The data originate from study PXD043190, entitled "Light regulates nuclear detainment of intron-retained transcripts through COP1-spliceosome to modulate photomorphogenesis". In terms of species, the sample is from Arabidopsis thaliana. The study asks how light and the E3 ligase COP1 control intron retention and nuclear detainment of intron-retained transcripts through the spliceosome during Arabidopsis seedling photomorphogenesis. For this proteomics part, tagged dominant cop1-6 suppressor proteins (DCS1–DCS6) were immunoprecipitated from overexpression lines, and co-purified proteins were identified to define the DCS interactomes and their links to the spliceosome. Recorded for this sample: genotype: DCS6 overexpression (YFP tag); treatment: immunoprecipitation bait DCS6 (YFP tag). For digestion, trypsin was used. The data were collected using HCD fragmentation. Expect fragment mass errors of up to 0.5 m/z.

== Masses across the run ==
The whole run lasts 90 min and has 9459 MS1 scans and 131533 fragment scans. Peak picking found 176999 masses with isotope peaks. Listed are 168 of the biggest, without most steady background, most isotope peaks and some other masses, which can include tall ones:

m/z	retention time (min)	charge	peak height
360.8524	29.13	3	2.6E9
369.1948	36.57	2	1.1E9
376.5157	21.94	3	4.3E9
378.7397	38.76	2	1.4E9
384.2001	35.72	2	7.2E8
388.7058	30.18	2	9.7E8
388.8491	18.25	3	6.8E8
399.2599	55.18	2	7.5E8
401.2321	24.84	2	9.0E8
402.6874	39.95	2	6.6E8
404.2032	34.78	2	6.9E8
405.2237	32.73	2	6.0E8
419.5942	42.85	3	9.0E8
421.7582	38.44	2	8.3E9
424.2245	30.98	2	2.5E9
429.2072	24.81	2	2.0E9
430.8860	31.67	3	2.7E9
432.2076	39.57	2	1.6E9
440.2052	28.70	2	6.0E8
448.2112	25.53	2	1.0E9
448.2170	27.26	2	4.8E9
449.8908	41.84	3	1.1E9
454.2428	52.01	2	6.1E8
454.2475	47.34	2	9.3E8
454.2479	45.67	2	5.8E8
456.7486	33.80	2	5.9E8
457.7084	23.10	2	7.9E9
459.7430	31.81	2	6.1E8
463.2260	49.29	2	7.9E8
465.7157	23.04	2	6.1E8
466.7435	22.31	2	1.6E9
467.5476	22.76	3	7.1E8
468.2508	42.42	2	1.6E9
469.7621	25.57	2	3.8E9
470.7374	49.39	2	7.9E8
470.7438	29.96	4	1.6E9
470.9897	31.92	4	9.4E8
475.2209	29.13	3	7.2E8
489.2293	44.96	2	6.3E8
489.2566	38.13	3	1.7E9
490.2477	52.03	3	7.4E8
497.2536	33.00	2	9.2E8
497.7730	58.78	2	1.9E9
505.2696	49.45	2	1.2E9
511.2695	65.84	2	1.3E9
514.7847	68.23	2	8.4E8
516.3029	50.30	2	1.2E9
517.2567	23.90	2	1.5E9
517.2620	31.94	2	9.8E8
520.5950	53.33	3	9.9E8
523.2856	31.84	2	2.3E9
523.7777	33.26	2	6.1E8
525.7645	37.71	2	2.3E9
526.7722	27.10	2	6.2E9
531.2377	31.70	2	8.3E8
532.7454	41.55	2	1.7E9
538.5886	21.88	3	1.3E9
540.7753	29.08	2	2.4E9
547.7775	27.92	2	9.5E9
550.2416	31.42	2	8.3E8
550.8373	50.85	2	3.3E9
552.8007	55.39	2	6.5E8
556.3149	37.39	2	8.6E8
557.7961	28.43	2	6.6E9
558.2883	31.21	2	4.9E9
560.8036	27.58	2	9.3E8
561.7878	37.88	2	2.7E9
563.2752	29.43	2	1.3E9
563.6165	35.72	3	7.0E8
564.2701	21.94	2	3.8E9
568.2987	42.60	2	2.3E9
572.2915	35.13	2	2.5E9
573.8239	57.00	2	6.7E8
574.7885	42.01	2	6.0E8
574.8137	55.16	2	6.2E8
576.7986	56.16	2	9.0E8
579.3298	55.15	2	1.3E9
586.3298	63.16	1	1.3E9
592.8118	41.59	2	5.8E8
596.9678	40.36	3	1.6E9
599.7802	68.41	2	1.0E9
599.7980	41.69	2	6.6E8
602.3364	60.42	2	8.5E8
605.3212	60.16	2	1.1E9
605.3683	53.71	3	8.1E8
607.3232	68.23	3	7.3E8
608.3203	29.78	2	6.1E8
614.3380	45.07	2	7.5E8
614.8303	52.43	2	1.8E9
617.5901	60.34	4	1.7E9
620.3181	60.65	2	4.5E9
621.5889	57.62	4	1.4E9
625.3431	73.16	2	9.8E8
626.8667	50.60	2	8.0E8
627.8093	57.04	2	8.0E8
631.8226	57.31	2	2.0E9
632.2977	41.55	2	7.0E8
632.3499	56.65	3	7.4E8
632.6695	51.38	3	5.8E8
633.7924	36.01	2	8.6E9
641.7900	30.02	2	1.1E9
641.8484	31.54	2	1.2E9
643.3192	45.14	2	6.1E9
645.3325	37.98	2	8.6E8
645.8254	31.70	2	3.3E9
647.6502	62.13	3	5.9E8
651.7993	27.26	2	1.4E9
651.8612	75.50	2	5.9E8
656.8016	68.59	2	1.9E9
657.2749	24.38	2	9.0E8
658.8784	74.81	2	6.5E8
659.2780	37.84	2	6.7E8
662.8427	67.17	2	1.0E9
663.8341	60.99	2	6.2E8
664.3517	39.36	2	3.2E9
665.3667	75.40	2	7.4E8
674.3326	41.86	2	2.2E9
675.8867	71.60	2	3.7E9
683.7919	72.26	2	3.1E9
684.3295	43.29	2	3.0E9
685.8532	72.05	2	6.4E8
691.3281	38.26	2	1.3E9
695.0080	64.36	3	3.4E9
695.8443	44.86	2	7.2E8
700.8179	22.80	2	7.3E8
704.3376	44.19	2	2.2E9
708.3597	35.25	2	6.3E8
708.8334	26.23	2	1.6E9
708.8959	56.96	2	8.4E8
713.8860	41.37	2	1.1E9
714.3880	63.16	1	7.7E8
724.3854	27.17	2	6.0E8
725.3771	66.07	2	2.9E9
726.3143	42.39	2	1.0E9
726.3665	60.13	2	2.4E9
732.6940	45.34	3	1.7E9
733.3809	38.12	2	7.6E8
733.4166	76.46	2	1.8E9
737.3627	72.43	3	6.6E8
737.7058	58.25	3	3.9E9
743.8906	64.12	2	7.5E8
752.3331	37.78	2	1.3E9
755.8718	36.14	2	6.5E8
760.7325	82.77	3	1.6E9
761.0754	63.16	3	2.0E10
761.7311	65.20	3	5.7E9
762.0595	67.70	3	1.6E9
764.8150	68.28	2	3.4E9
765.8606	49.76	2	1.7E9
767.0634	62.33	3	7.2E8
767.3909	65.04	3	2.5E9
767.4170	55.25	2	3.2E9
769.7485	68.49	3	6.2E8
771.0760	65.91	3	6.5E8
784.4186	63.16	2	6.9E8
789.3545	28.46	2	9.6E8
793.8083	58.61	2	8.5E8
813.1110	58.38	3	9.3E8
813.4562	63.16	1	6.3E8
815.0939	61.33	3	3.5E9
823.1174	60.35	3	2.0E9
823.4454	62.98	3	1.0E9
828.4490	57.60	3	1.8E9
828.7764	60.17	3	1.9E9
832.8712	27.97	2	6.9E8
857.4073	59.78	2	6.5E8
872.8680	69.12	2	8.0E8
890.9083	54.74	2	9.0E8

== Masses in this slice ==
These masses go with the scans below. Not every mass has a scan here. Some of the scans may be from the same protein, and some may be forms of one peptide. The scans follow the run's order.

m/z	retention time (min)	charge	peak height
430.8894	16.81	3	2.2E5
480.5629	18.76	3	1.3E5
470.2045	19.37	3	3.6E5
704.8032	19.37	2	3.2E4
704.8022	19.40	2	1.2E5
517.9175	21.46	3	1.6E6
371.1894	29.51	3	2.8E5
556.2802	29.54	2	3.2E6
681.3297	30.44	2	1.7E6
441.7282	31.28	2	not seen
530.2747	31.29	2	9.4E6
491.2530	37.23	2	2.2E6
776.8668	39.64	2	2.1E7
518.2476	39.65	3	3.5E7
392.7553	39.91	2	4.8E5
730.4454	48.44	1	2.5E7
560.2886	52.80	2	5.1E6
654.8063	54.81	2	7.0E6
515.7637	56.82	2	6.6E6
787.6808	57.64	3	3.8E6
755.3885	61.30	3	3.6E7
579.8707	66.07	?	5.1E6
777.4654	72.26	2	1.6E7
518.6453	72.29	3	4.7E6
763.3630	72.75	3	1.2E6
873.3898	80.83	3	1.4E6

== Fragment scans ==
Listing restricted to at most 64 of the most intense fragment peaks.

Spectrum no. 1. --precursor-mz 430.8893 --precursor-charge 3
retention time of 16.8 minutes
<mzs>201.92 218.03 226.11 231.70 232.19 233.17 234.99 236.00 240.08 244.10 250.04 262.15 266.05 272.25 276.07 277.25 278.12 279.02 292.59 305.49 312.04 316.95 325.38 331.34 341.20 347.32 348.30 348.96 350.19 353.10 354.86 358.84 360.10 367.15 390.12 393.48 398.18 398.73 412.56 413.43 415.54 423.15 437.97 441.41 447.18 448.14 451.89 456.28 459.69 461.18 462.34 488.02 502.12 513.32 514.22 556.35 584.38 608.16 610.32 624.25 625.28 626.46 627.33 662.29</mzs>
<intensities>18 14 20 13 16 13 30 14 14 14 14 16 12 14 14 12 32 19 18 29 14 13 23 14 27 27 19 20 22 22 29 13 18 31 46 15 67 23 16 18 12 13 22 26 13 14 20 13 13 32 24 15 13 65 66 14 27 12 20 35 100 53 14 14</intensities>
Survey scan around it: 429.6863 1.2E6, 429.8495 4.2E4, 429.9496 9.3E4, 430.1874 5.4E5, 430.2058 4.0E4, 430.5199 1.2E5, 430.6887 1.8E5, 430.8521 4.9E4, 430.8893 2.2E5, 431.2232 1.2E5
Ions assigned:
m/z 398.18: b(4)
m/z 513.32: b(5)
m/z 390.12: y(3)
m/z 341.20: b(3) or y(6)++
m/z 584.38: y(5)
m/z 610.32: b(6) or y(11)++
m/z 262.15: y(2)
m/z 447.18: y(4) or y(8)++
Ranked matches:
#1 ALRGDPPHGQDK (98%)
Source protein: Methylenetetrahydrofolate reductase (NADH) 1 (MTHFR1, Q9SE60) (or a close relative)

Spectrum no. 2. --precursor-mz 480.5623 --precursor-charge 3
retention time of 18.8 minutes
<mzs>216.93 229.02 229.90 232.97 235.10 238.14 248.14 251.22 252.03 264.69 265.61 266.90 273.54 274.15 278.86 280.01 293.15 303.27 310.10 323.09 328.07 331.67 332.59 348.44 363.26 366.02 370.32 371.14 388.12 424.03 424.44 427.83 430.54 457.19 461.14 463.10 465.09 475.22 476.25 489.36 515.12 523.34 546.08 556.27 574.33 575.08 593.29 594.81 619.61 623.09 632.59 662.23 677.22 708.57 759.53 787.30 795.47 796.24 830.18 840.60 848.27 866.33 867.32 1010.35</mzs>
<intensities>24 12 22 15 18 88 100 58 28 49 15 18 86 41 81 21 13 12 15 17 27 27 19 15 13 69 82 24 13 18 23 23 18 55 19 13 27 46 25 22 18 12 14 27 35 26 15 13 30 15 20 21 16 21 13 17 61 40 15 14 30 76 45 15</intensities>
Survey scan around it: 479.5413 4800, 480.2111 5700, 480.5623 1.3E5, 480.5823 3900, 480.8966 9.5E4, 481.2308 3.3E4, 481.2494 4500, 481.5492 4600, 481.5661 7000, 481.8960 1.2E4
Ions assigned:
m/z 248.14: y(2)
m/z 238.14: b(4)++
m/z 866.33: y(8)
m/z 795.47: y(7)
m/z 251.22: b(2)
m/z 457.19: b(4)-H2O
m/z 475.22: b(4)
m/z 867.32: y(8) isotope
m/z 574.33: b(5)
m/z 556.27: b(5)-H2O
m/z 424.44: b(8)++
m/z 323.09: b(6)++
m/z 593.29: y(5)
m/z 363.26: y(3)
m/z 388.12: b(3)
Ranked matches:
#1 HLHSVASDETDTK (99%)
Source protein: Paired amphipathic helix protein Sin3-like 6 (SNL6, Q9XIK6)

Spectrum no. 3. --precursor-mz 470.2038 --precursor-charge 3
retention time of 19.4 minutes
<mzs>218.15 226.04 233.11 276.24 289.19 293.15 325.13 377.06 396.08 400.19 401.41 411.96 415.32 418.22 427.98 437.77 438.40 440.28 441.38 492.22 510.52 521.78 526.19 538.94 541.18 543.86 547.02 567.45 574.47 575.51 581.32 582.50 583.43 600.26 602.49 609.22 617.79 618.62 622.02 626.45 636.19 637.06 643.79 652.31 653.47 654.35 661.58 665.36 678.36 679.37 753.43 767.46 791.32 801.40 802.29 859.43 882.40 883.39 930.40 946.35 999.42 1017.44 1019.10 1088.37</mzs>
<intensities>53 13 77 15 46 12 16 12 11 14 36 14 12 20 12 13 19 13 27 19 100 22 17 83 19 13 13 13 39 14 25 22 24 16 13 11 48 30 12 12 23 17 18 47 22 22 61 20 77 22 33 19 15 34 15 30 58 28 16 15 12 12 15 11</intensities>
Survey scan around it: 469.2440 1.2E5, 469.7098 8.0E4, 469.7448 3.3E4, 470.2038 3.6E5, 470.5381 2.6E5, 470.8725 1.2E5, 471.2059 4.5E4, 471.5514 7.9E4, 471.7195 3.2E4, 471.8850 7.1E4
Ions assigned:
m/z 510.52: y(9)++
m/z 538.94: y(10)++
m/z 661.58: y(13)++
m/z 882.40: y(8)
m/z 218.15: y(2)
m/z 617.79: y(12)++
m/z 652.31: y(6)
m/z 289.19: y(3)
m/z 574.47: y(11)++
m/z 883.39: y(8) isotope
m/z 581.32: y(5)
m/z 653.47: y(6) isotope
m/z 418.22: y(4)
m/z 767.46: y(7)
m/z 400.19: y(4)-H2O
Ranked matches:
#1 SSSAGHDDAYEAAK (99%)
Source protein: Cytochrome c oxidase subunit 6a, mitochondrial (C24_LOCUS20537, A0A5S9Y1S9)

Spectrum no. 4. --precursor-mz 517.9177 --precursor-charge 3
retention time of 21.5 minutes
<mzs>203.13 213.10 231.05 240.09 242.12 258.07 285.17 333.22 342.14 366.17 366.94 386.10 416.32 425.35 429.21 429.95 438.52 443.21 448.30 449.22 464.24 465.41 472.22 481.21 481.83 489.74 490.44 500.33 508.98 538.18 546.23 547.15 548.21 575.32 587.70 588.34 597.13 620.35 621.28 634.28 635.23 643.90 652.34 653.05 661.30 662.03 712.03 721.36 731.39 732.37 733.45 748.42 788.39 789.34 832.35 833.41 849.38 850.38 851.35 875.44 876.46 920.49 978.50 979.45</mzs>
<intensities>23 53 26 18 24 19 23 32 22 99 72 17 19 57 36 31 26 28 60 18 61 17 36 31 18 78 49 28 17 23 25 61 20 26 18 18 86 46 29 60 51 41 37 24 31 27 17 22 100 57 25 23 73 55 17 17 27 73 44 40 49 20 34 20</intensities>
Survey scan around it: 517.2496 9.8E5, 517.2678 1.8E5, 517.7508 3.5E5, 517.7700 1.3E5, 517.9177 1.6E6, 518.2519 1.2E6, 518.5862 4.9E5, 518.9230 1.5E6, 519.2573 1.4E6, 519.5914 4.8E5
Ions assigned:
m/z 597.13: y(10)++
m/z 489.74: y(8)++
m/z 850.38: y(7)
m/z 464.24: y(4)
m/z 851.35: y(7) isotope
m/z 978.50: y(8)
m/z 661.30: y(11)++
m/z 443.21: b(4)-H2O
m/z 575.32: y(5)-NH3
m/z 231.05: b(2)
m/z 546.23: y(9)++ or a(5)
m/z 203.13: a(2)
m/z 721.36: y(6)
m/z 342.14: b(3)-H2O
m/z 979.45: y(8) isotope
m/z 416.32: b(7)++
m/z 258.07: y(2)-H2O
m/z 712.03: y(12)++
m/z 465.41: y(4) isotope
Ranked matches:
#1 ETETLKEEQSTEK (99%)
Source protein: NAD(P)H-quinone oxidoreductase subunit M, chloroplastic (ndhM, Q2V2S7)

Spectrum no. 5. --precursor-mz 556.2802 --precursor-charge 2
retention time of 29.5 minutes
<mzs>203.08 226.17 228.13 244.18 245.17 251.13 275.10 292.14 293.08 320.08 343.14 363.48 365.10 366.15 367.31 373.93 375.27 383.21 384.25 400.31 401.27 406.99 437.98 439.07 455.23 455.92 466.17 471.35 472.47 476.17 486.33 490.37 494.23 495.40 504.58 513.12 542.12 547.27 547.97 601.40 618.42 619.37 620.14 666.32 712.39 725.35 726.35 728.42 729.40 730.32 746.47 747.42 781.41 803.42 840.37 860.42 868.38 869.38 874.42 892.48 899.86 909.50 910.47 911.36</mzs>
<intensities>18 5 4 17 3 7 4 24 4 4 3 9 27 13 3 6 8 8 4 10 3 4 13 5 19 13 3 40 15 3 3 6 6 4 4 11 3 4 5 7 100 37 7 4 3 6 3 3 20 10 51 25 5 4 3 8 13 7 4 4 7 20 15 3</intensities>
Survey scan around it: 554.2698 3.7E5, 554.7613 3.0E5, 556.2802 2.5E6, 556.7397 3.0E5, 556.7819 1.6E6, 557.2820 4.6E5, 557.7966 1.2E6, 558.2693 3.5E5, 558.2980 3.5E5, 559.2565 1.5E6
Ions assigned:
m/z 618.42: y(5)
m/z 746.47: y(6)
m/z 471.35: y(4)
m/z 619.37: y(5) isotope
m/z 747.42: y(6) isotope
m/z 909.50: y(7)
m/z 729.40: y(6)-NH3
m/z 455.23: y(7)++
m/z 203.08: b(2)
m/z 244.18: y(2)
m/z 472.47: y(4) isotope
m/z 910.47: y(7) isotope
m/z 868.38: b(7)
m/z 366.15: b(3)
m/z 513.12: y(8)++
m/z 400.31: y(3)
m/z 730.32: y(6)-NH3 isotope
m/z 383.21: y(3)-NH3
m/z 601.40: y(5)-NH3
m/z 869.38: b(7) isotope
m/z 494.23: b(4)
m/z 226.17: y(2)-H2O
m/z 892.48: y(7)-NH3
m/z 712.39: b(6)
m/z 728.42: y(6)-H2O
m/z 476.17: b(4)-H2O
m/z 401.27: y(3) isotope
m/z 466.17: a(4)
m/z 367.31: b(3) isotope
Ranked matches:
#1 SDYQFARPK (99%)
Source protein: Methylenetetrahydrofolate reductase (NADH) 1 (MTHFR1, Q9SE60)

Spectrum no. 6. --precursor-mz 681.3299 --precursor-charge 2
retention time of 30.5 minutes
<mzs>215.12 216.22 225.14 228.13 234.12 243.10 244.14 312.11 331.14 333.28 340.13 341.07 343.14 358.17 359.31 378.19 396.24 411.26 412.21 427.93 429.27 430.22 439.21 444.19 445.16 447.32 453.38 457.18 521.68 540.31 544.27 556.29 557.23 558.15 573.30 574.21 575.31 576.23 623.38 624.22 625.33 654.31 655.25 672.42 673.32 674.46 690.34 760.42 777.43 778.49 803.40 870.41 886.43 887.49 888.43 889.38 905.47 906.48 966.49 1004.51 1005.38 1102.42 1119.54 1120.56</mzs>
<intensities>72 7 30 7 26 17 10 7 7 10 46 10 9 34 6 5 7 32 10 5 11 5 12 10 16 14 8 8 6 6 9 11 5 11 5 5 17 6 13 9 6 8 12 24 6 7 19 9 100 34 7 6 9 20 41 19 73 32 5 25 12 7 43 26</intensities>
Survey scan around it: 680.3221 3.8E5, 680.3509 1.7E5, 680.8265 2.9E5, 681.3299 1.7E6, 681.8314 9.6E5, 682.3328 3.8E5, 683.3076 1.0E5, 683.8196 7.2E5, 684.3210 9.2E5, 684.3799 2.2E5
Ions assigned:
m/z 777.43: y(7)
m/z 905.47: y(8)
m/z 215.12: a(2)
m/z 340.13: b(3)-H2O
m/z 1119.54: y(10)
m/z 888.43: y(8)-NH3
m/z 358.17: b(3)
m/z 778.49: y(7) isotope
m/z 906.48: y(8) isotope
m/z 225.14: b(2)-H2O
m/z 1120.56: y(10) isotope
m/z 234.12: y(2)
m/z 1004.51: y(9)
m/z 887.49: y(8)-H2O or a(8)
m/z 889.38: y(8)-NH3 isotope
m/z 690.34: y(6)
m/z 243.10: b(2)
m/z 575.31: y(5)
m/z 447.32: y(4)
m/z 655.25: b(6)-NH3
m/z 439.21: b(4)-H2O
m/z 1005.38: y(9) isotope
m/z 429.27: a(4) or y(4)-H2O
m/z 333.28: y(3)
m/z 760.42: y(7)-NH3
m/z 453.38: y(8)++
m/z 457.18: b(4)
m/z 654.31: b(6)-H2O
m/z 1102.42: y(10)-NH3
m/z 359.31: b(3) isotope
m/z 576.23: y(5) isotope
Ranked matches:
#1 ELDVQSDQNVSK (99%)
Source protein: hypothetical protein (AT9943_LOCUS18768, A0A7G2F6F4)

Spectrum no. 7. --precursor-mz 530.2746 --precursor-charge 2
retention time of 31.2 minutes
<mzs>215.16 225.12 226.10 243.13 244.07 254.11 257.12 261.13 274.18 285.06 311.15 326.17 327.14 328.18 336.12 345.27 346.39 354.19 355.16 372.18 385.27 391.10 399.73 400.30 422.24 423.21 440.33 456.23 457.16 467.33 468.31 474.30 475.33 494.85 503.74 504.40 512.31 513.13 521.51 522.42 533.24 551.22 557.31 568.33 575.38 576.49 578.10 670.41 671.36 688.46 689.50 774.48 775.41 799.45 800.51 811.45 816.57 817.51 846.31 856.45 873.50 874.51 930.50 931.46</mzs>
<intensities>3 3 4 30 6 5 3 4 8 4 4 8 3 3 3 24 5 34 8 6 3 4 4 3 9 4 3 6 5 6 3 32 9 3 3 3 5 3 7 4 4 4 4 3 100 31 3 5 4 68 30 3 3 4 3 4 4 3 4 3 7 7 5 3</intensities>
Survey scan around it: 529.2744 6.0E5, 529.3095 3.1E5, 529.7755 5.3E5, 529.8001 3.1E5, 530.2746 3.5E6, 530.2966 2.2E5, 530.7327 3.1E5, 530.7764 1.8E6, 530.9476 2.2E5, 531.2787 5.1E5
Ions assigned:
m/z 575.38: y(5)
m/z 688.46: y(6)
m/z 354.19: b(4)-H2O
m/z 474.30: y(4)
m/z 576.49: y(5) isotope
m/z 689.50: y(6) isotope
m/z 345.27: y(3)
m/z 475.33: y(4) isotope
m/z 274.18: y(2)
m/z 873.50: y(8)
m/z 467.33: b(5)-H2O
m/z 372.18: b(4)
m/z 930.50: y(9)
m/z 670.41: y(6)-H2O
m/z 799.45: y(7)-NH3
m/z 816.57: y(7)
m/z 557.31: y(5)-H2O
m/z 226.10: b(3)-H2O
m/z 931.46: y(9) isotope
m/z 328.18: y(3)-NH3
m/z 800.51: y(7)-NH3 isotope
m/z 856.45: y(8)-NH3
m/z 568.33: b(6)-H2O
Ranked matches:
#1 EGGQLTEAVR (99%)
Source protein: Chaperone protein ClpC1, chloroplastic (CLPC1, Q9FI56) (or a close relative)

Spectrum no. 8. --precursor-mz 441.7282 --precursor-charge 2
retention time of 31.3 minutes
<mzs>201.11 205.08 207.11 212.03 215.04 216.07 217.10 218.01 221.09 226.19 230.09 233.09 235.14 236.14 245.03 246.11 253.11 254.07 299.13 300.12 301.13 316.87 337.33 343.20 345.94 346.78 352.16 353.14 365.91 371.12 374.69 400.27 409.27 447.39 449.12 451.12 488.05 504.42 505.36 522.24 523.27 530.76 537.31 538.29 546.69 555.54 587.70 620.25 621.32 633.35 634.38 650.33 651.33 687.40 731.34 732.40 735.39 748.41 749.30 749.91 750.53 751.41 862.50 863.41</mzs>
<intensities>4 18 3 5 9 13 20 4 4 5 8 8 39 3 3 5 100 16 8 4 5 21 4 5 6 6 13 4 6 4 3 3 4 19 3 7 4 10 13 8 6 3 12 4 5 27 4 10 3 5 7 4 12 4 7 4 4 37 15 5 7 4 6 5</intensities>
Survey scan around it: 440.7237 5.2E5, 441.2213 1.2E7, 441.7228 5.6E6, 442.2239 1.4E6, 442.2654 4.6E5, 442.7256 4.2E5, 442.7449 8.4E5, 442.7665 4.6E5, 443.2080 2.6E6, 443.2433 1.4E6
Ions assigned:
m/z 253.11: y(2)
m/z 235.14: y(2)-H2O
m/z 205.08: a(2)
m/z 352.16: y(3)
m/z 215.04: b(2)-H2O
m/z 522.24: y(5)
m/z 233.09: b(2)
m/z 343.20: b(3)-H2O
m/z 633.35: y(6)-NH3
m/z 353.14: y(3) isotope
m/z 650.33: y(6)
Ranked matches:
#1 MTQAVVPH (99%)
Source protein: hypothetical protein (AT9943_LOCUS18768, A0A7G2F6F4)

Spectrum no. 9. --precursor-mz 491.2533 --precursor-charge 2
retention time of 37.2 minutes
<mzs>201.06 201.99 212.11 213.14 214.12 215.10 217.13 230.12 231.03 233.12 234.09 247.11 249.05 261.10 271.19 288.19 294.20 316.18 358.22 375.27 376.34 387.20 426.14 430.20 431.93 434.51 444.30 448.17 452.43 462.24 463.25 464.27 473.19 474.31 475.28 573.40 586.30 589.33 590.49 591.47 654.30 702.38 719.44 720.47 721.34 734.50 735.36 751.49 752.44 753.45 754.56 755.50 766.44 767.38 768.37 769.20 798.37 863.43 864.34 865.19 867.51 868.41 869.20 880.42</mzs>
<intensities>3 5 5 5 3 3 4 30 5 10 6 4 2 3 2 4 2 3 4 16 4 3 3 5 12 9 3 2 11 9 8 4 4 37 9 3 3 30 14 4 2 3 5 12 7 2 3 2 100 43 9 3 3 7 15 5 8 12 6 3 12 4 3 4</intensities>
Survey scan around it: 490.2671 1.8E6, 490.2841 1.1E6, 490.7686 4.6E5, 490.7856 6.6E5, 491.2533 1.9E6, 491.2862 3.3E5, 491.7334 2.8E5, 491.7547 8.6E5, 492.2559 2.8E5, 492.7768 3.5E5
Ions assigned:
m/z 752.44: y(6)
m/z 753.45: y(6) isotope
m/z 474.31: y(4)
m/z 589.33: y(5)
m/z 230.12: b(2)
m/z 375.27: y(3)
m/z 590.49: y(5) isotope
m/z 431.93: y(7)-H2O++
m/z 863.43: y(7)-NH3
m/z 475.28: y(4) isotope
m/z 864.34: y(7)-NH3 isotope
m/z 212.11: b(2)-H2O
m/z 376.34: y(3) isotope
m/z 288.19: y(2)
m/z 358.22: y(3)-NH3
m/z 880.42: y(7)
m/z 735.36: y(6)-NH3
m/z 271.19: y(2)-NH3
Ranked matches:
#1 TQYDVSLR (99%)
Source protein: Large ribosomal RNA subunit accumulation protein YCED homolog 2, chloroplastic (At3g19800, Q9C5M1)

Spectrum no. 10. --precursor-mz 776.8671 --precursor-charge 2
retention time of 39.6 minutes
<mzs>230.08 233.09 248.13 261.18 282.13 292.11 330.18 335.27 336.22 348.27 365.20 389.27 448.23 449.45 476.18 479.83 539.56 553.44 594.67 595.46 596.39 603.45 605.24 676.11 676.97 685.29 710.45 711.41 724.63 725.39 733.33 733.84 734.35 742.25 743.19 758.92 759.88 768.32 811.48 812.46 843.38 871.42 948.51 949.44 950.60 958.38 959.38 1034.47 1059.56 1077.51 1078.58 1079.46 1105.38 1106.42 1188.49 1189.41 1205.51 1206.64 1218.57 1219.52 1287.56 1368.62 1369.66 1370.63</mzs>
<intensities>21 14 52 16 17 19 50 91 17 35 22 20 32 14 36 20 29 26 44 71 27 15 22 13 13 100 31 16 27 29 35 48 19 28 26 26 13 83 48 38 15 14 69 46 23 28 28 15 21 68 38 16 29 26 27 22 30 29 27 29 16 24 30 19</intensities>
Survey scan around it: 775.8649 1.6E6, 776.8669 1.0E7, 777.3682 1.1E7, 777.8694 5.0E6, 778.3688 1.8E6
Ions assigned:
m/z 685.29: y(11)++
m/z 335.27: y(3)
m/z 595.46: y(5)
m/z 948.51: y(8)
m/z 1077.51: y(9)
m/z 248.13: y(2)
m/z 330.18: b(3)-H2O
m/z 811.48: y(7)
m/z 733.84: y(12)++
m/z 949.44: y(8) isotope
m/z 1078.58: y(9) isotope
m/z 476.18: b(4)
m/z 348.27: b(3)
m/z 448.23: y(4)
m/z 710.45: y(6)
m/z 1205.51: y(10)
m/z 1105.38: b(9)
m/z 725.39: b(6)-NH3
m/z 539.56: y(9)++
m/z 742.25: b(6)
m/z 958.38: b(8)
m/z 1188.49: y(10)-NH3
m/z 596.39: y(5) isotope
m/z 1218.57: b(10)
m/z 553.44: b(9)++
m/z 1106.42: b(9) isotope
m/z 1368.62: y(11)
m/z 605.24: b(5)
m/z 1189.41: y(10)-NH3 isotope
m/z 1059.56: y(9)-H2O
m/z 230.08: y(2)-H2O
m/z 479.83: b(8)++
m/z 1287.56: b(11)-H2O
m/z 711.41: y(6) isotope
m/z 603.45: y(10)++
m/z 843.38: b(7)
Ranked matches:
#1 SPYQEHTDFLSTK (99%)
Source protein: Small ribosomal subunit protein uS5y/uS5u/uS5v (RPS2B, Q93VB8) (or a close relative)

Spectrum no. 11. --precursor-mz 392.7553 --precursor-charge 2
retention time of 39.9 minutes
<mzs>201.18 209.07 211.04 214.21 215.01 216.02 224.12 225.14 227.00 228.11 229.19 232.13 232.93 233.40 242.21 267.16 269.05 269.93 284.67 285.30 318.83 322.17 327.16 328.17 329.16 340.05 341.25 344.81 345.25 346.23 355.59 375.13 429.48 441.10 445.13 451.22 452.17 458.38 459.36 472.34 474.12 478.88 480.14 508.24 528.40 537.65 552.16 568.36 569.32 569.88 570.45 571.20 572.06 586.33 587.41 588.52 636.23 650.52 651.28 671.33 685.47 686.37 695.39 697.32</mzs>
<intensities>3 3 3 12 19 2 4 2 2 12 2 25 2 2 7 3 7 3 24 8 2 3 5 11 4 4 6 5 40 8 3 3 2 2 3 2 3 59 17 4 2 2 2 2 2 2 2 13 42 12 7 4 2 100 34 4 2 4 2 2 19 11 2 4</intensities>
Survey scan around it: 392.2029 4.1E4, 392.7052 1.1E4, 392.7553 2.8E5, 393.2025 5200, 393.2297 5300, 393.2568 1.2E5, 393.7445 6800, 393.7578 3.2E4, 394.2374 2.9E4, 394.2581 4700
Ions assigned:
m/z 586.33: y(5)
m/z 458.38: y(4)
m/z 569.32: y(5)-NH3
m/z 345.25: y(3)
m/z 587.41: y(5) isotope
m/z 232.13: y(2)
m/z 215.01: y(2)-NH3
m/z 685.47: y(6)
m/z 459.36: y(4) isotope
m/z 568.36: y(5)-H2O
m/z 214.21: y(2)-H2O
m/z 328.17: y(3)-NH3
m/z 686.37: y(6) isotope
Ranked matches:
#1 VVQILGR (85%)
Source protein: Chaperone protein ClpC1, chloroplastic (CLPC1, Q9FI56)

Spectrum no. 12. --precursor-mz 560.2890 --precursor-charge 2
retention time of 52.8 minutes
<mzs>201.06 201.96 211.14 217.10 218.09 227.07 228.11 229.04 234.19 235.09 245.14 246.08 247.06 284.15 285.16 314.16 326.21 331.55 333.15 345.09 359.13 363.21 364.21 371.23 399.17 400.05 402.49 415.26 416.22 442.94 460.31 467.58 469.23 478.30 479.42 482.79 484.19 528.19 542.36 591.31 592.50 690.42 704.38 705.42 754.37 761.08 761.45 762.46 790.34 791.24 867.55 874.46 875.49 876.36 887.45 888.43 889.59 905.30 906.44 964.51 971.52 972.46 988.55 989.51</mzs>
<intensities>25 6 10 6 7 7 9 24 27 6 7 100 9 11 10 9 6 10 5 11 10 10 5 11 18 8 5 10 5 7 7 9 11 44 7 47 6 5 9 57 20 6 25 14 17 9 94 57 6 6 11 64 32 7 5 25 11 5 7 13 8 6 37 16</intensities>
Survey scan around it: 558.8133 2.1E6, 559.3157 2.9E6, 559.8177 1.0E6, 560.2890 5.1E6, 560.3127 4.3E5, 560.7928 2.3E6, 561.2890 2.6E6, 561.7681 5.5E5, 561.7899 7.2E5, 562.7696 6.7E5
Ions assigned:
m/z 246.08: b(2)
m/z 761.45: y(7)
m/z 874.46: y(8)
m/z 591.31: y(5)
m/z 762.46: y(7) isotope
m/z 478.30: y(4)
m/z 988.55: y(9)
m/z 875.49: y(8) isotope
m/z 234.19: y(2)
m/z 704.38: y(6)
m/z 229.04: b(2)-NH3
m/z 592.50: y(5) isotope
m/z 399.17: b(4)-NH3
m/z 989.51: y(9) isotope
m/z 705.42: y(6) isotope
m/z 345.09: y(3)-H2O
m/z 359.13: b(3)
m/z 363.21: y(3)
m/z 228.11: b(2)-H2O
m/z 971.52: y(9)-NH3
m/z 218.09: a(2)
m/z 460.31: y(4)-H2O
m/z 479.42: y(4) isotope
m/z 972.46: y(9)-NH3 isotope
m/z 217.10: y(2)-NH3
m/z 416.22: b(4)
Ranked matches:
#1 MNLGLIDESK (99%)
Source protein: Methylenetetrahydrofolate reductase (NADH) 1 (MTHFR1, Q9SE60)

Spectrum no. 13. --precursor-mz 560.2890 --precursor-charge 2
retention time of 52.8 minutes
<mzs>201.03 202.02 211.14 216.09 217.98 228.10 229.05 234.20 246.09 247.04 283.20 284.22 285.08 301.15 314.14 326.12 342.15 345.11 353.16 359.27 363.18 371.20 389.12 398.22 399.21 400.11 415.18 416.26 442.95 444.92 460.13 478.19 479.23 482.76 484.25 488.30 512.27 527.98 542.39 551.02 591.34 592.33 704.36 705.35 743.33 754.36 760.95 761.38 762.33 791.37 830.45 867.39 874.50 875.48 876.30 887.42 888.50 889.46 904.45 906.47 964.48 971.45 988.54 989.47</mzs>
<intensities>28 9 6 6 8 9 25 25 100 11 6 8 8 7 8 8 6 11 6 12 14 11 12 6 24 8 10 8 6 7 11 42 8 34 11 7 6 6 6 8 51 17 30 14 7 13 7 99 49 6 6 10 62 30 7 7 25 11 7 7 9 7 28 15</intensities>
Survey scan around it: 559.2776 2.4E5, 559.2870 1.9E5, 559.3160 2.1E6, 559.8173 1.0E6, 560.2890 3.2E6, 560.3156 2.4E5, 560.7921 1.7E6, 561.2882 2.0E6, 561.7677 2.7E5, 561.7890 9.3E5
Same precursor as scan 12 and at about the same time. The peaks in common include scan 12's y(2), y(3), y(4), y(5), y(6), y(7), y(8) and y(9).
Ions assigned:
m/z 246.09: b(2)
m/z 761.38: y(7)
m/z 874.50: y(8)
m/z 591.34: y(5)
m/z 762.33: y(7) isotope
m/z 478.19: y(4)
m/z 875.48: y(8) isotope
m/z 704.36: y(6)
m/z 988.54: y(9)
m/z 229.05: b(2)-NH3
m/z 234.20: y(2)
m/z 399.21: b(4)-NH3
m/z 592.33: y(5) isotope
m/z 989.47: y(9) isotope
m/z 363.18: y(3)
m/z 705.35: y(6) isotope
m/z 359.27: b(3)
m/z 460.13: y(4)-H2O
m/z 345.11: y(3)-H2O
m/z 228.10: b(2)-H2O
m/z 400.11: b(4)-NH3 isotope
m/z 479.23: y(4) isotope
m/z 743.33: y(7)-H2O
m/z 971.45: y(9)-NH3
m/z 398.22: b(4)-H2O
m/z 512.27: b(5)-NH3
m/z 216.09: y(2)-H2O
m/z 342.15: b(3)-NH3
Ranked matches:
#1 MNLGLIDESK (99%)
Source protein: Methylenetetrahydrofolate reductase (NADH) 1 (MTHFR1, Q9SE60)

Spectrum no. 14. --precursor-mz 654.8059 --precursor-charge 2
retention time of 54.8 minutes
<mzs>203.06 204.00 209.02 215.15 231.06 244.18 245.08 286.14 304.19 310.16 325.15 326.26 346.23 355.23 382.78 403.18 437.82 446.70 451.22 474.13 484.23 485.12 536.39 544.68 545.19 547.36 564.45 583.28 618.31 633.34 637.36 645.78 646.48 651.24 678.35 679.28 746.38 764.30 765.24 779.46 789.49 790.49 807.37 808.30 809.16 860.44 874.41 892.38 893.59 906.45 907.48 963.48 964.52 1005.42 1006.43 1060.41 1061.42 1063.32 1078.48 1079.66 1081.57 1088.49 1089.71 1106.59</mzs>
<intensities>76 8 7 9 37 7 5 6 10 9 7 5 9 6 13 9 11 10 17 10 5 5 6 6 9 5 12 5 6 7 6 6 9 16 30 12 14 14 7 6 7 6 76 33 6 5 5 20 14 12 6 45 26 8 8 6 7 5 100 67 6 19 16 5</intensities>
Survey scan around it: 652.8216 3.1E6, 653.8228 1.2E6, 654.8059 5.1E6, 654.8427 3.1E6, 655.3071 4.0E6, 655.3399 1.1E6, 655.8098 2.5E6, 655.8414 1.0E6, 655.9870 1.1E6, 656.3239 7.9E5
Ions assigned:
m/z 1078.48: y(9)
m/z 807.37: y(6)
m/z 203.06: a(2)
m/z 1079.66: y(9) isotope
m/z 963.48: y(8)
m/z 231.06: b(2)
m/z 808.30: y(6) isotope
m/z 678.35: y(5)
m/z 964.52: y(8) isotope
m/z 451.22: y(3)
m/z 679.28: y(5) isotope
m/z 564.45: y(4)
m/z 906.45: y(7)
m/z 304.19: y(2)
m/z 403.18: b(4)
m/z 346.23: b(3)
m/z 1005.42: b(9)
m/z 789.49: y(6)-H2O
m/z 1061.42: y(9)-NH3
m/z 286.14: y(2)-H2O
m/z 907.48: y(7) isotope
m/z 645.78: precursor-H2O++
m/z 1060.41: y(9)-H2O
m/z 484.23: b(5)-H2O
m/z 1106.59: a(10)
m/z 547.36: y(4)-NH3
Ranked matches:
#1 TEDGVENLFER (99%)
Source protein: Methylenetetrahydrofolate reductase (NADH) 1 (MTHFR1, Q9SE60)

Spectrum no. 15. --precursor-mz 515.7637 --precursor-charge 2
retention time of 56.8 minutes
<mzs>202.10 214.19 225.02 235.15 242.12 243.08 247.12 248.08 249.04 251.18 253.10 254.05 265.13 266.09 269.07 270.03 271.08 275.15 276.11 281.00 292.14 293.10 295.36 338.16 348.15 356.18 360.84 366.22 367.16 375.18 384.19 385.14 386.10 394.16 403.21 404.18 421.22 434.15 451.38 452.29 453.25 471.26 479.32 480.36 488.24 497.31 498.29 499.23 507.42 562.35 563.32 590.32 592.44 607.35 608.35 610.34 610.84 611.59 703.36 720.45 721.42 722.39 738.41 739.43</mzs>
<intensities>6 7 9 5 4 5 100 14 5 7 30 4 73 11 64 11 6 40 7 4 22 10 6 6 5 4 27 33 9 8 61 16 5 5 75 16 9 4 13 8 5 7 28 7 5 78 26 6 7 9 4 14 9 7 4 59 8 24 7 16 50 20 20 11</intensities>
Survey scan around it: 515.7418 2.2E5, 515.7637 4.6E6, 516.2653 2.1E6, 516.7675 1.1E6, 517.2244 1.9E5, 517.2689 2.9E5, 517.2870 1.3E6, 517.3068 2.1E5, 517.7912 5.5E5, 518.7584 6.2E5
Ions assigned:
m/z 497.31: y(4)
m/z 403.21: b(3)-H2O
m/z 265.13: a(2)
m/z 269.07: y(2)
m/z 384.19: y(3)
m/z 610.34: y(5)
m/z 275.15: b(2)-H2O
m/z 366.22: y(3)-H2O
m/z 498.29: y(4) isotope
m/z 738.41: y(6)
m/z 385.14: y(3) isotope
m/z 720.45: y(6)-H2O
m/z 451.38: y(7)++
m/z 739.43: y(6) isotope
m/z 293.10: b(2)
m/z 421.22: b(3)
m/z 367.16: y(3)-H2O isotope
m/z 251.18: y(2)-H2O
Ranked matches:
#1 EYQIIDHL (99%)
Source protein: Small ribosomal subunit protein uS5y/uS5u/uS5v (RPS2B, Q93VB8) (or a close relative)

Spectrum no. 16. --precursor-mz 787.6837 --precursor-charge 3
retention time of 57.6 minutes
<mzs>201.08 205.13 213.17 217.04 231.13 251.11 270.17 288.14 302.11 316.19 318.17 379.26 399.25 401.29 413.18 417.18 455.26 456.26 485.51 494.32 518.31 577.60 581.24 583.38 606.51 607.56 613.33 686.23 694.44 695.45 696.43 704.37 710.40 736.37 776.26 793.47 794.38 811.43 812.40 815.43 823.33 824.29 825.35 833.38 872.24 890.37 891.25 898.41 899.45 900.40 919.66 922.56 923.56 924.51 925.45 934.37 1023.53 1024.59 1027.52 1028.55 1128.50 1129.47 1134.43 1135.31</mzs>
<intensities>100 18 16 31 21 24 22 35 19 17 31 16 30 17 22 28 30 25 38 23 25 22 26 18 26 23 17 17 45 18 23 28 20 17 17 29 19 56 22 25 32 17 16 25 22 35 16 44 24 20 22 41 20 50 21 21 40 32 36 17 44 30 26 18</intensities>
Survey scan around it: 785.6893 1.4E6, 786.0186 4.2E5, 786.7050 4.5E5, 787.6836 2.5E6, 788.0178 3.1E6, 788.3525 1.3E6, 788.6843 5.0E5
Ions assigned:
m/z 201.08: b(2)
m/z 811.43: y(7)
m/z 898.41: y(8)
m/z 1128.50: y(10) or b(21)++
m/z 922.56: y(17)++
m/z 1027.52: y(9)
m/z 890.37: b(9)
m/z 288.14: b(3)
m/z 318.17: y(3)
m/z 455.26: y(4)
m/z 793.47: y(7)-H2O
m/z 704.37: b(7)
m/z 417.18: b(4)
m/z 1134.43: b(11)
m/z 833.38: b(8) or b(16)++
m/z 518.31: b(5)
m/z 899.45: y(8) isotope
m/z 696.43: y(6)
m/z 812.40: y(7) isotope
m/z 270.17: b(3)-H2O
m/z 872.24: b(9)-H2O
m/z 1135.31: b(11) isotope
m/z 583.38: y(5)
m/z 205.13: y(2)
m/z 736.37: y(13)++
m/z 1028.55: y(9) isotope
m/z 686.23: b(7)-H2O
m/z 891.25: b(9) isotope
Ranked matches:
#1 AESETGEEGPM[+15.9949]VTESDIQHIVS (99%)
Source protein: Chaperone protein ClpC1, chloroplastic (CLPC1, Q9FI56)

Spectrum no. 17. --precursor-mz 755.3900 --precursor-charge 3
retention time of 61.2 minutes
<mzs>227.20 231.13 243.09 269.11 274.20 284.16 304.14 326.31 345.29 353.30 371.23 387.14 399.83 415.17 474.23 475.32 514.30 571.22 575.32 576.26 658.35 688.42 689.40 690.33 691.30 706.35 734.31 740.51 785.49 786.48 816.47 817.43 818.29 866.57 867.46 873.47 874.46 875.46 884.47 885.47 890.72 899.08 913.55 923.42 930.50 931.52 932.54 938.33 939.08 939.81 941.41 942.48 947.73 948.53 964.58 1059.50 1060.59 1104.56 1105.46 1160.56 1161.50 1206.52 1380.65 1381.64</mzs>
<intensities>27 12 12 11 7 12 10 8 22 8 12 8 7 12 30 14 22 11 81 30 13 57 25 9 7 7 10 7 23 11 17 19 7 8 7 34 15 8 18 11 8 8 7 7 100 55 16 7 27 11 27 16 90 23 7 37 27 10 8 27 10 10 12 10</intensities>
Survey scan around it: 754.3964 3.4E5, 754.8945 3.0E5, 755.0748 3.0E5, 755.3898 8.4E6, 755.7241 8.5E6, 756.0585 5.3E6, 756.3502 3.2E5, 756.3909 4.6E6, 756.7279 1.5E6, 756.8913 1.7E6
Relative to scan 7, the neutral mass is about 1204.61 Da heavier. Shared peaks include that scan's y(2), y(3), y(4), y(5), y(6), y(7), y(8) and y(9).
Ions assigned:
m/z 930.50: y(9)
m/z 947.73: y(18)++
m/z 575.32: y(5)
m/z 688.42: y(6)
m/z 931.52: y(9) isotope
m/z 1059.50: y(10)
m/z 873.47: y(8)
m/z 576.26: y(5) isotope
m/z 474.23: y(4)
m/z 1160.56: y(11)
m/z 227.20: b(2)
m/z 1060.59: y(10) isotope
m/z 941.41: b(10)
m/z 689.40: y(6) isotope
m/z 785.49: b(8)
m/z 345.29: y(3)
m/z 884.47: b(9)
m/z 816.47: y(7)
m/z 942.48: b(10) isotope
m/z 874.46: y(8) isotope
m/z 371.23: b(4)
m/z 284.16: b(3)
m/z 1380.65: y(13)
m/z 885.47: b(9) isotope
m/z 786.48: b(8) isotope
m/z 1104.56: b(11)
m/z 1161.50: y(11) isotope
m/z 1381.64: y(13) isotope
m/z 1105.46: b(11) isotope
m/z 899.08: y(17)++
m/z 353.30: b(4)-H2O
m/z 866.57: b(9)-H2O
m/z 740.51: y(14)++
m/z 923.42: b(10)-H2O
m/z 274.20: y(2)
m/z 938.33: y(18)-H2O++
Ranked matches:
#1 LIGSPPGYVGYTEGGQLTEAVR (99%)
Source protein: Chaperone protein ClpC1, chloroplastic (CLPC1, Q9FI56) (or a close relative)

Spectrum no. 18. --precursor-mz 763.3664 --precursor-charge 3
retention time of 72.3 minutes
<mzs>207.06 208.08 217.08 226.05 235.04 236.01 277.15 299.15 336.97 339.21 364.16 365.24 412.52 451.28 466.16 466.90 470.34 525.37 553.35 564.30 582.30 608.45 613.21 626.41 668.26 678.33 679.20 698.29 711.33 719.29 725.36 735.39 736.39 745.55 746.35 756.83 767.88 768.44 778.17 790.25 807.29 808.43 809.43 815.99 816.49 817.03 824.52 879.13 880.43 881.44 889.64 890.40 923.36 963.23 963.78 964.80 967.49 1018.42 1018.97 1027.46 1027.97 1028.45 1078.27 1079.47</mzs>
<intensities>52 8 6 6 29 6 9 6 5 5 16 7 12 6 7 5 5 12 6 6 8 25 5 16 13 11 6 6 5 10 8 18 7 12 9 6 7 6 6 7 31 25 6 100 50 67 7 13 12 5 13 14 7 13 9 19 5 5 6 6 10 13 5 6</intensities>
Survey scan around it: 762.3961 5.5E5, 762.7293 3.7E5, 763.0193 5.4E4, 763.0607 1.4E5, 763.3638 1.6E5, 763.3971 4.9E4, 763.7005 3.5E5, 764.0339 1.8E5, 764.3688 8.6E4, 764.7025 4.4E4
Compared with scan 14, the neutral mass is about 979.48 Da heavier. Recurring here: scan 14's y(3), y(4), y(5) and y(6).
Ions assigned:
m/z 815.99: y(14)++
m/z 207.06: a(2)
m/z 807.29: y(6)
m/z 235.04: b(2)
m/z 364.16: b(3)
m/z 963.23: y(16)++ or y(8)
m/z 889.64: y(15)++
m/z 880.43: y(15)-H2O++
m/z 678.33: y(5)
m/z 719.29: y(12)++
m/z 1027.97: y(17)++
m/z 451.28: y(3)
m/z 226.05: y(3)++
m/z 564.30: y(4)
m/z 679.20: y(5) isotope
Ranked matches:
#1 SFEFFPPKTEDGVENLFER (99%)
Source protein: Methylenetetrahydrofolate reductase (NADH) 1 (MTHFR1, Q9SE60)

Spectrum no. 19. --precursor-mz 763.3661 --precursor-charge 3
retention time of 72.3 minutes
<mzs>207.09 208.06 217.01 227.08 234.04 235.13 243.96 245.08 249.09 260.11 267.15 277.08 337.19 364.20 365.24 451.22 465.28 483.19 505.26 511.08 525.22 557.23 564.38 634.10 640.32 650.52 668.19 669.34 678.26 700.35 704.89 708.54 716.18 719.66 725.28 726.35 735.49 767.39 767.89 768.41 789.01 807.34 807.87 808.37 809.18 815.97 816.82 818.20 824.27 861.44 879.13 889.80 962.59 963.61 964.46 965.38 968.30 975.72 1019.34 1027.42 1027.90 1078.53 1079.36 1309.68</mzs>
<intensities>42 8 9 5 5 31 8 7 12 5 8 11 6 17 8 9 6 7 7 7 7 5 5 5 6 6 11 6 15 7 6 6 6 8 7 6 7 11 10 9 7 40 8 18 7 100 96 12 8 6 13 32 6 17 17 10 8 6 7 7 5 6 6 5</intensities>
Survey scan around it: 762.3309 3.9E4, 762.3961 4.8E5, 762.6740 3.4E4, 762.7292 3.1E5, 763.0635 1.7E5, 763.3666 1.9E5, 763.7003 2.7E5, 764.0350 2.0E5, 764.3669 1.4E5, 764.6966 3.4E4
The same precursor as scan 18 and at about the same time. Shared peaks include that scan's b(2), b(3), y(3), y(4), y(5), y(6), y(14)++ and y(15)++.
Ions assigned:
m/z 815.97: y(14)++
m/z 207.09: a(2)
m/z 807.34: y(6)
m/z 889.80: y(15)++
m/z 235.13: b(2)
m/z 364.20: b(3)
m/z 678.26: y(5)
m/z 767.39: y(13)++
m/z 217.01: b(2)-H2O
m/z 451.22: y(3)
m/z 511.08: b(4)
m/z 1027.42: y(17)++
m/z 1078.53: y(9)
m/z 640.32: b(5)-H2O
m/z 564.38: y(4)
Ranked matches:
#1 SFEFFPPKTEDGVENLFER (99%)
Source protein: Methylenetetrahydrofolate reductase (NADH) 1 (MTHFR1, Q9SE60)

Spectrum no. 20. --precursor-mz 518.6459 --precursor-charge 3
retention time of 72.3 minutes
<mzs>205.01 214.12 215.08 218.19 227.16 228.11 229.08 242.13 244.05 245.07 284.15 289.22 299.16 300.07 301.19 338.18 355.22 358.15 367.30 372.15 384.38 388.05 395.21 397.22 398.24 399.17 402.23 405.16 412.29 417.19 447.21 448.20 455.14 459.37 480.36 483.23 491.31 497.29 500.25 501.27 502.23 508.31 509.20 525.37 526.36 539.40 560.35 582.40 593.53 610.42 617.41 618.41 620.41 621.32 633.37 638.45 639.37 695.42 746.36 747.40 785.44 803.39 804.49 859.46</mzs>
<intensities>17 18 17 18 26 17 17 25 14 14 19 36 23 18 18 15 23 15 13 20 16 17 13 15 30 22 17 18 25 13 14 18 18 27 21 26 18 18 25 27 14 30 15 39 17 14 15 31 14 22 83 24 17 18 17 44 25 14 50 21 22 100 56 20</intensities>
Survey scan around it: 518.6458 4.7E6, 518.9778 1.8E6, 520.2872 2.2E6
Ions assigned:
m/z 803.39: y(9)
m/z 617.41: y(7)
m/z 804.49: y(9) isotope
m/z 746.36: y(8)
m/z 638.45: b(6)
m/z 525.37: b(5)
m/z 289.22: y(3)
m/z 508.31: b(5)-NH3
m/z 459.37: y(5)
m/z 242.13: b(2)
m/z 618.41: y(7) isotope
m/z 355.22: b(3)
m/z 610.42: a(6)
m/z 747.40: y(8) isotope
m/z 218.19: y(2)
m/z 526.36: b(5) isotope
m/z 620.41: b(6)-H2O
m/z 402.23: y(4) or y(9)++
m/z 633.37: b(13)++
m/z 560.35: y(6)
Ranked matches:
#1 QILLGLIGEGTGIAAK (99%)
Source protein: Chaperone protein ClpC1, chloroplastic (CLPC1, Q9FI56) (or a close relative)

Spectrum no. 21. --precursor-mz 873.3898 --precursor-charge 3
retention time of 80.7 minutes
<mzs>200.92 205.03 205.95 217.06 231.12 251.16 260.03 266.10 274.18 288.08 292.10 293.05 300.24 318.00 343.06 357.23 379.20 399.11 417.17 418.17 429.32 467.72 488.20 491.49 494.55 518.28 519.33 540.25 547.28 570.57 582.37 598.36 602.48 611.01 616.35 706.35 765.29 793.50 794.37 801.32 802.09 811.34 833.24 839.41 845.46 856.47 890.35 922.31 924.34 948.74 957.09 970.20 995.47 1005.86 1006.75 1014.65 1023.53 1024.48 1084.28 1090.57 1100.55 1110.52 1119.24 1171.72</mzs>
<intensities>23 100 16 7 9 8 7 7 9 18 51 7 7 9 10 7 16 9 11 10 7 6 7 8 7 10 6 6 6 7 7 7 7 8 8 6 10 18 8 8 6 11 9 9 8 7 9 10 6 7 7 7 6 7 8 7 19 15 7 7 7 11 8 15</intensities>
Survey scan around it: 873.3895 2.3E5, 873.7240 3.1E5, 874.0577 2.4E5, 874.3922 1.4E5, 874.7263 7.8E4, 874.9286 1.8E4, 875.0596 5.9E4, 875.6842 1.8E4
Relative to scan 16, the neutral mass is about 257.12 Da heavier. Shared peaks include that scan's b(2), b(3), b(4), b(5) and b(9).
Ions assigned:
m/z 205.03: y(1)
m/z 292.10: y(2)
m/z 200.92: b(2)
m/z 288.08: b(3)
m/z 379.20: y(3)
m/z 1171.72: y(10)
m/z 417.17: b(4)
m/z 518.28: b(5)
m/z 399.11: b(4)-H2O
m/z 839.41: y(7)-NH3
m/z 833.24: b(8)
m/z 890.35: b(9)
m/z 274.18: y(2)-H2O
m/z 1014.65: b(19)++
m/z 856.47: y(7)
m/z 260.03: a(3)
Ranked matches:
#1 AESETGEEGPMVTESDIQHIVSSW (99%)
Source protein: Chaperone protein ClpC1, chloroplastic (CLPC1, Q9FI56)

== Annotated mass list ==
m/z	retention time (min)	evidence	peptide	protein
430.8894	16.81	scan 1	ALRGDPPHGQDK	MTHFR1 (or a close relative)
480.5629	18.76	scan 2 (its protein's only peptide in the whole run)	HLHSVASDETDTK	SNL6 (rests on one peptide)
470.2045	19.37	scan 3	SSSAGHDDAYEAAK	Cytochrome c oxidase subunit 6a, mitochondrial (A0A5S9Y1S9)
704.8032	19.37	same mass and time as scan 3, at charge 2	SSSAGHDDAYEAAK	Cytochrome c oxidase subunit 6a, mitochondrial (A0A5S9Y1S9)
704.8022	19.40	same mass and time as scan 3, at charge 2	SSSAGHDDAYEAAK	Cytochrome c oxidase subunit 6a, mitochondrial (A0A5S9Y1S9)
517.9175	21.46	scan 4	ETETLKEEQSTEK	ndhM
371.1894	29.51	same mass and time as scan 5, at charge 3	SDYQFARPK	MTHFR1
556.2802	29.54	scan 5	SDYQFARPK	MTHFR1
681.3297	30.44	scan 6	ELDVQSDQNVSK	hypothetical protein (A0A7G2F6F4)
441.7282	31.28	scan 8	MTQAVVPH	hypothetical protein (A0A7G2F6F4)
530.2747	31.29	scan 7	EGGQLTEAVR	CLPC1 (or a close relative)
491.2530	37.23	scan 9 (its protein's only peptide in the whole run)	TQYDVSLR	At3g19800 (rests on one peptide)
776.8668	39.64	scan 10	SPYQEHTDFLSTK	RPS2B (or a close relative)
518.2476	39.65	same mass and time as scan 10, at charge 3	SPYQEHTDFLSTK	RPS2B (or a close relative)
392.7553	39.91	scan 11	VVQILGR	CLPC1
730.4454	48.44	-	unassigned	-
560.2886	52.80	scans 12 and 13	MNLGLIDESK	MTHFR1
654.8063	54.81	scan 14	TEDGVENLFER	MTHFR1
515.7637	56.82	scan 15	EYQIIDHL	RPS2B (or a close relative)
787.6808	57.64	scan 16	AESETGEEGPM[+15.9949]VTESDIQHIVS	CLPC1
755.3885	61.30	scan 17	LIGSPPGYVGYTEGGQLTEAVR	CLPC1 (or a close relative)
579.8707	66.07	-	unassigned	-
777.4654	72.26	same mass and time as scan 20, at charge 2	QILLGLIGEGTGIAAK	CLPC1 (or a close relative)
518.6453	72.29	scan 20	QILLGLIGEGTGIAAK	CLPC1 (or a close relative)
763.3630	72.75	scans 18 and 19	SFEFFPPKTEDGVENLFER	MTHFR1
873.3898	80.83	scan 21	AESETGEEGPMVTESDIQHIVSSW	CLPC1

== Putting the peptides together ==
- Scans 1, 5, 12, 13, 14, 18 and 19: 5 peptides of Methylenetetrahydrofolate reductase (NADH) 1 (MTHFR1, Q9SE60). These scans cover residues 19-37, 109-120, 298-307 and 366-374 of its 592 residues. 1 of the peptides could also come from a close relative.
- Scans 6 and 8: 2 peptides of hypothetical protein (AT9943_LOCUS18768, A0A7G2F6F4). These scans cover residues 102-113 and 162-169 of its 323 residues.
- Scans 7, 11, 16, 17, 20 and 21: 6 peptides of Chaperone protein ClpC1, chloroplastic (CLPC1, Q9FI56). These scans cover residues 125-140, 286-292, 560-583 and 686-707 of its 929 residues. 3 of the peptides could also come from a close relative.
- Scans 10 and 15: 2 peptides of Small ribosomal subunit protein uS5y/uS5u/uS5v (RPS2B, Q93VB8). These scans cover residues 83-90 and 257-269 of its 284 residues. Each could also come from a close relative.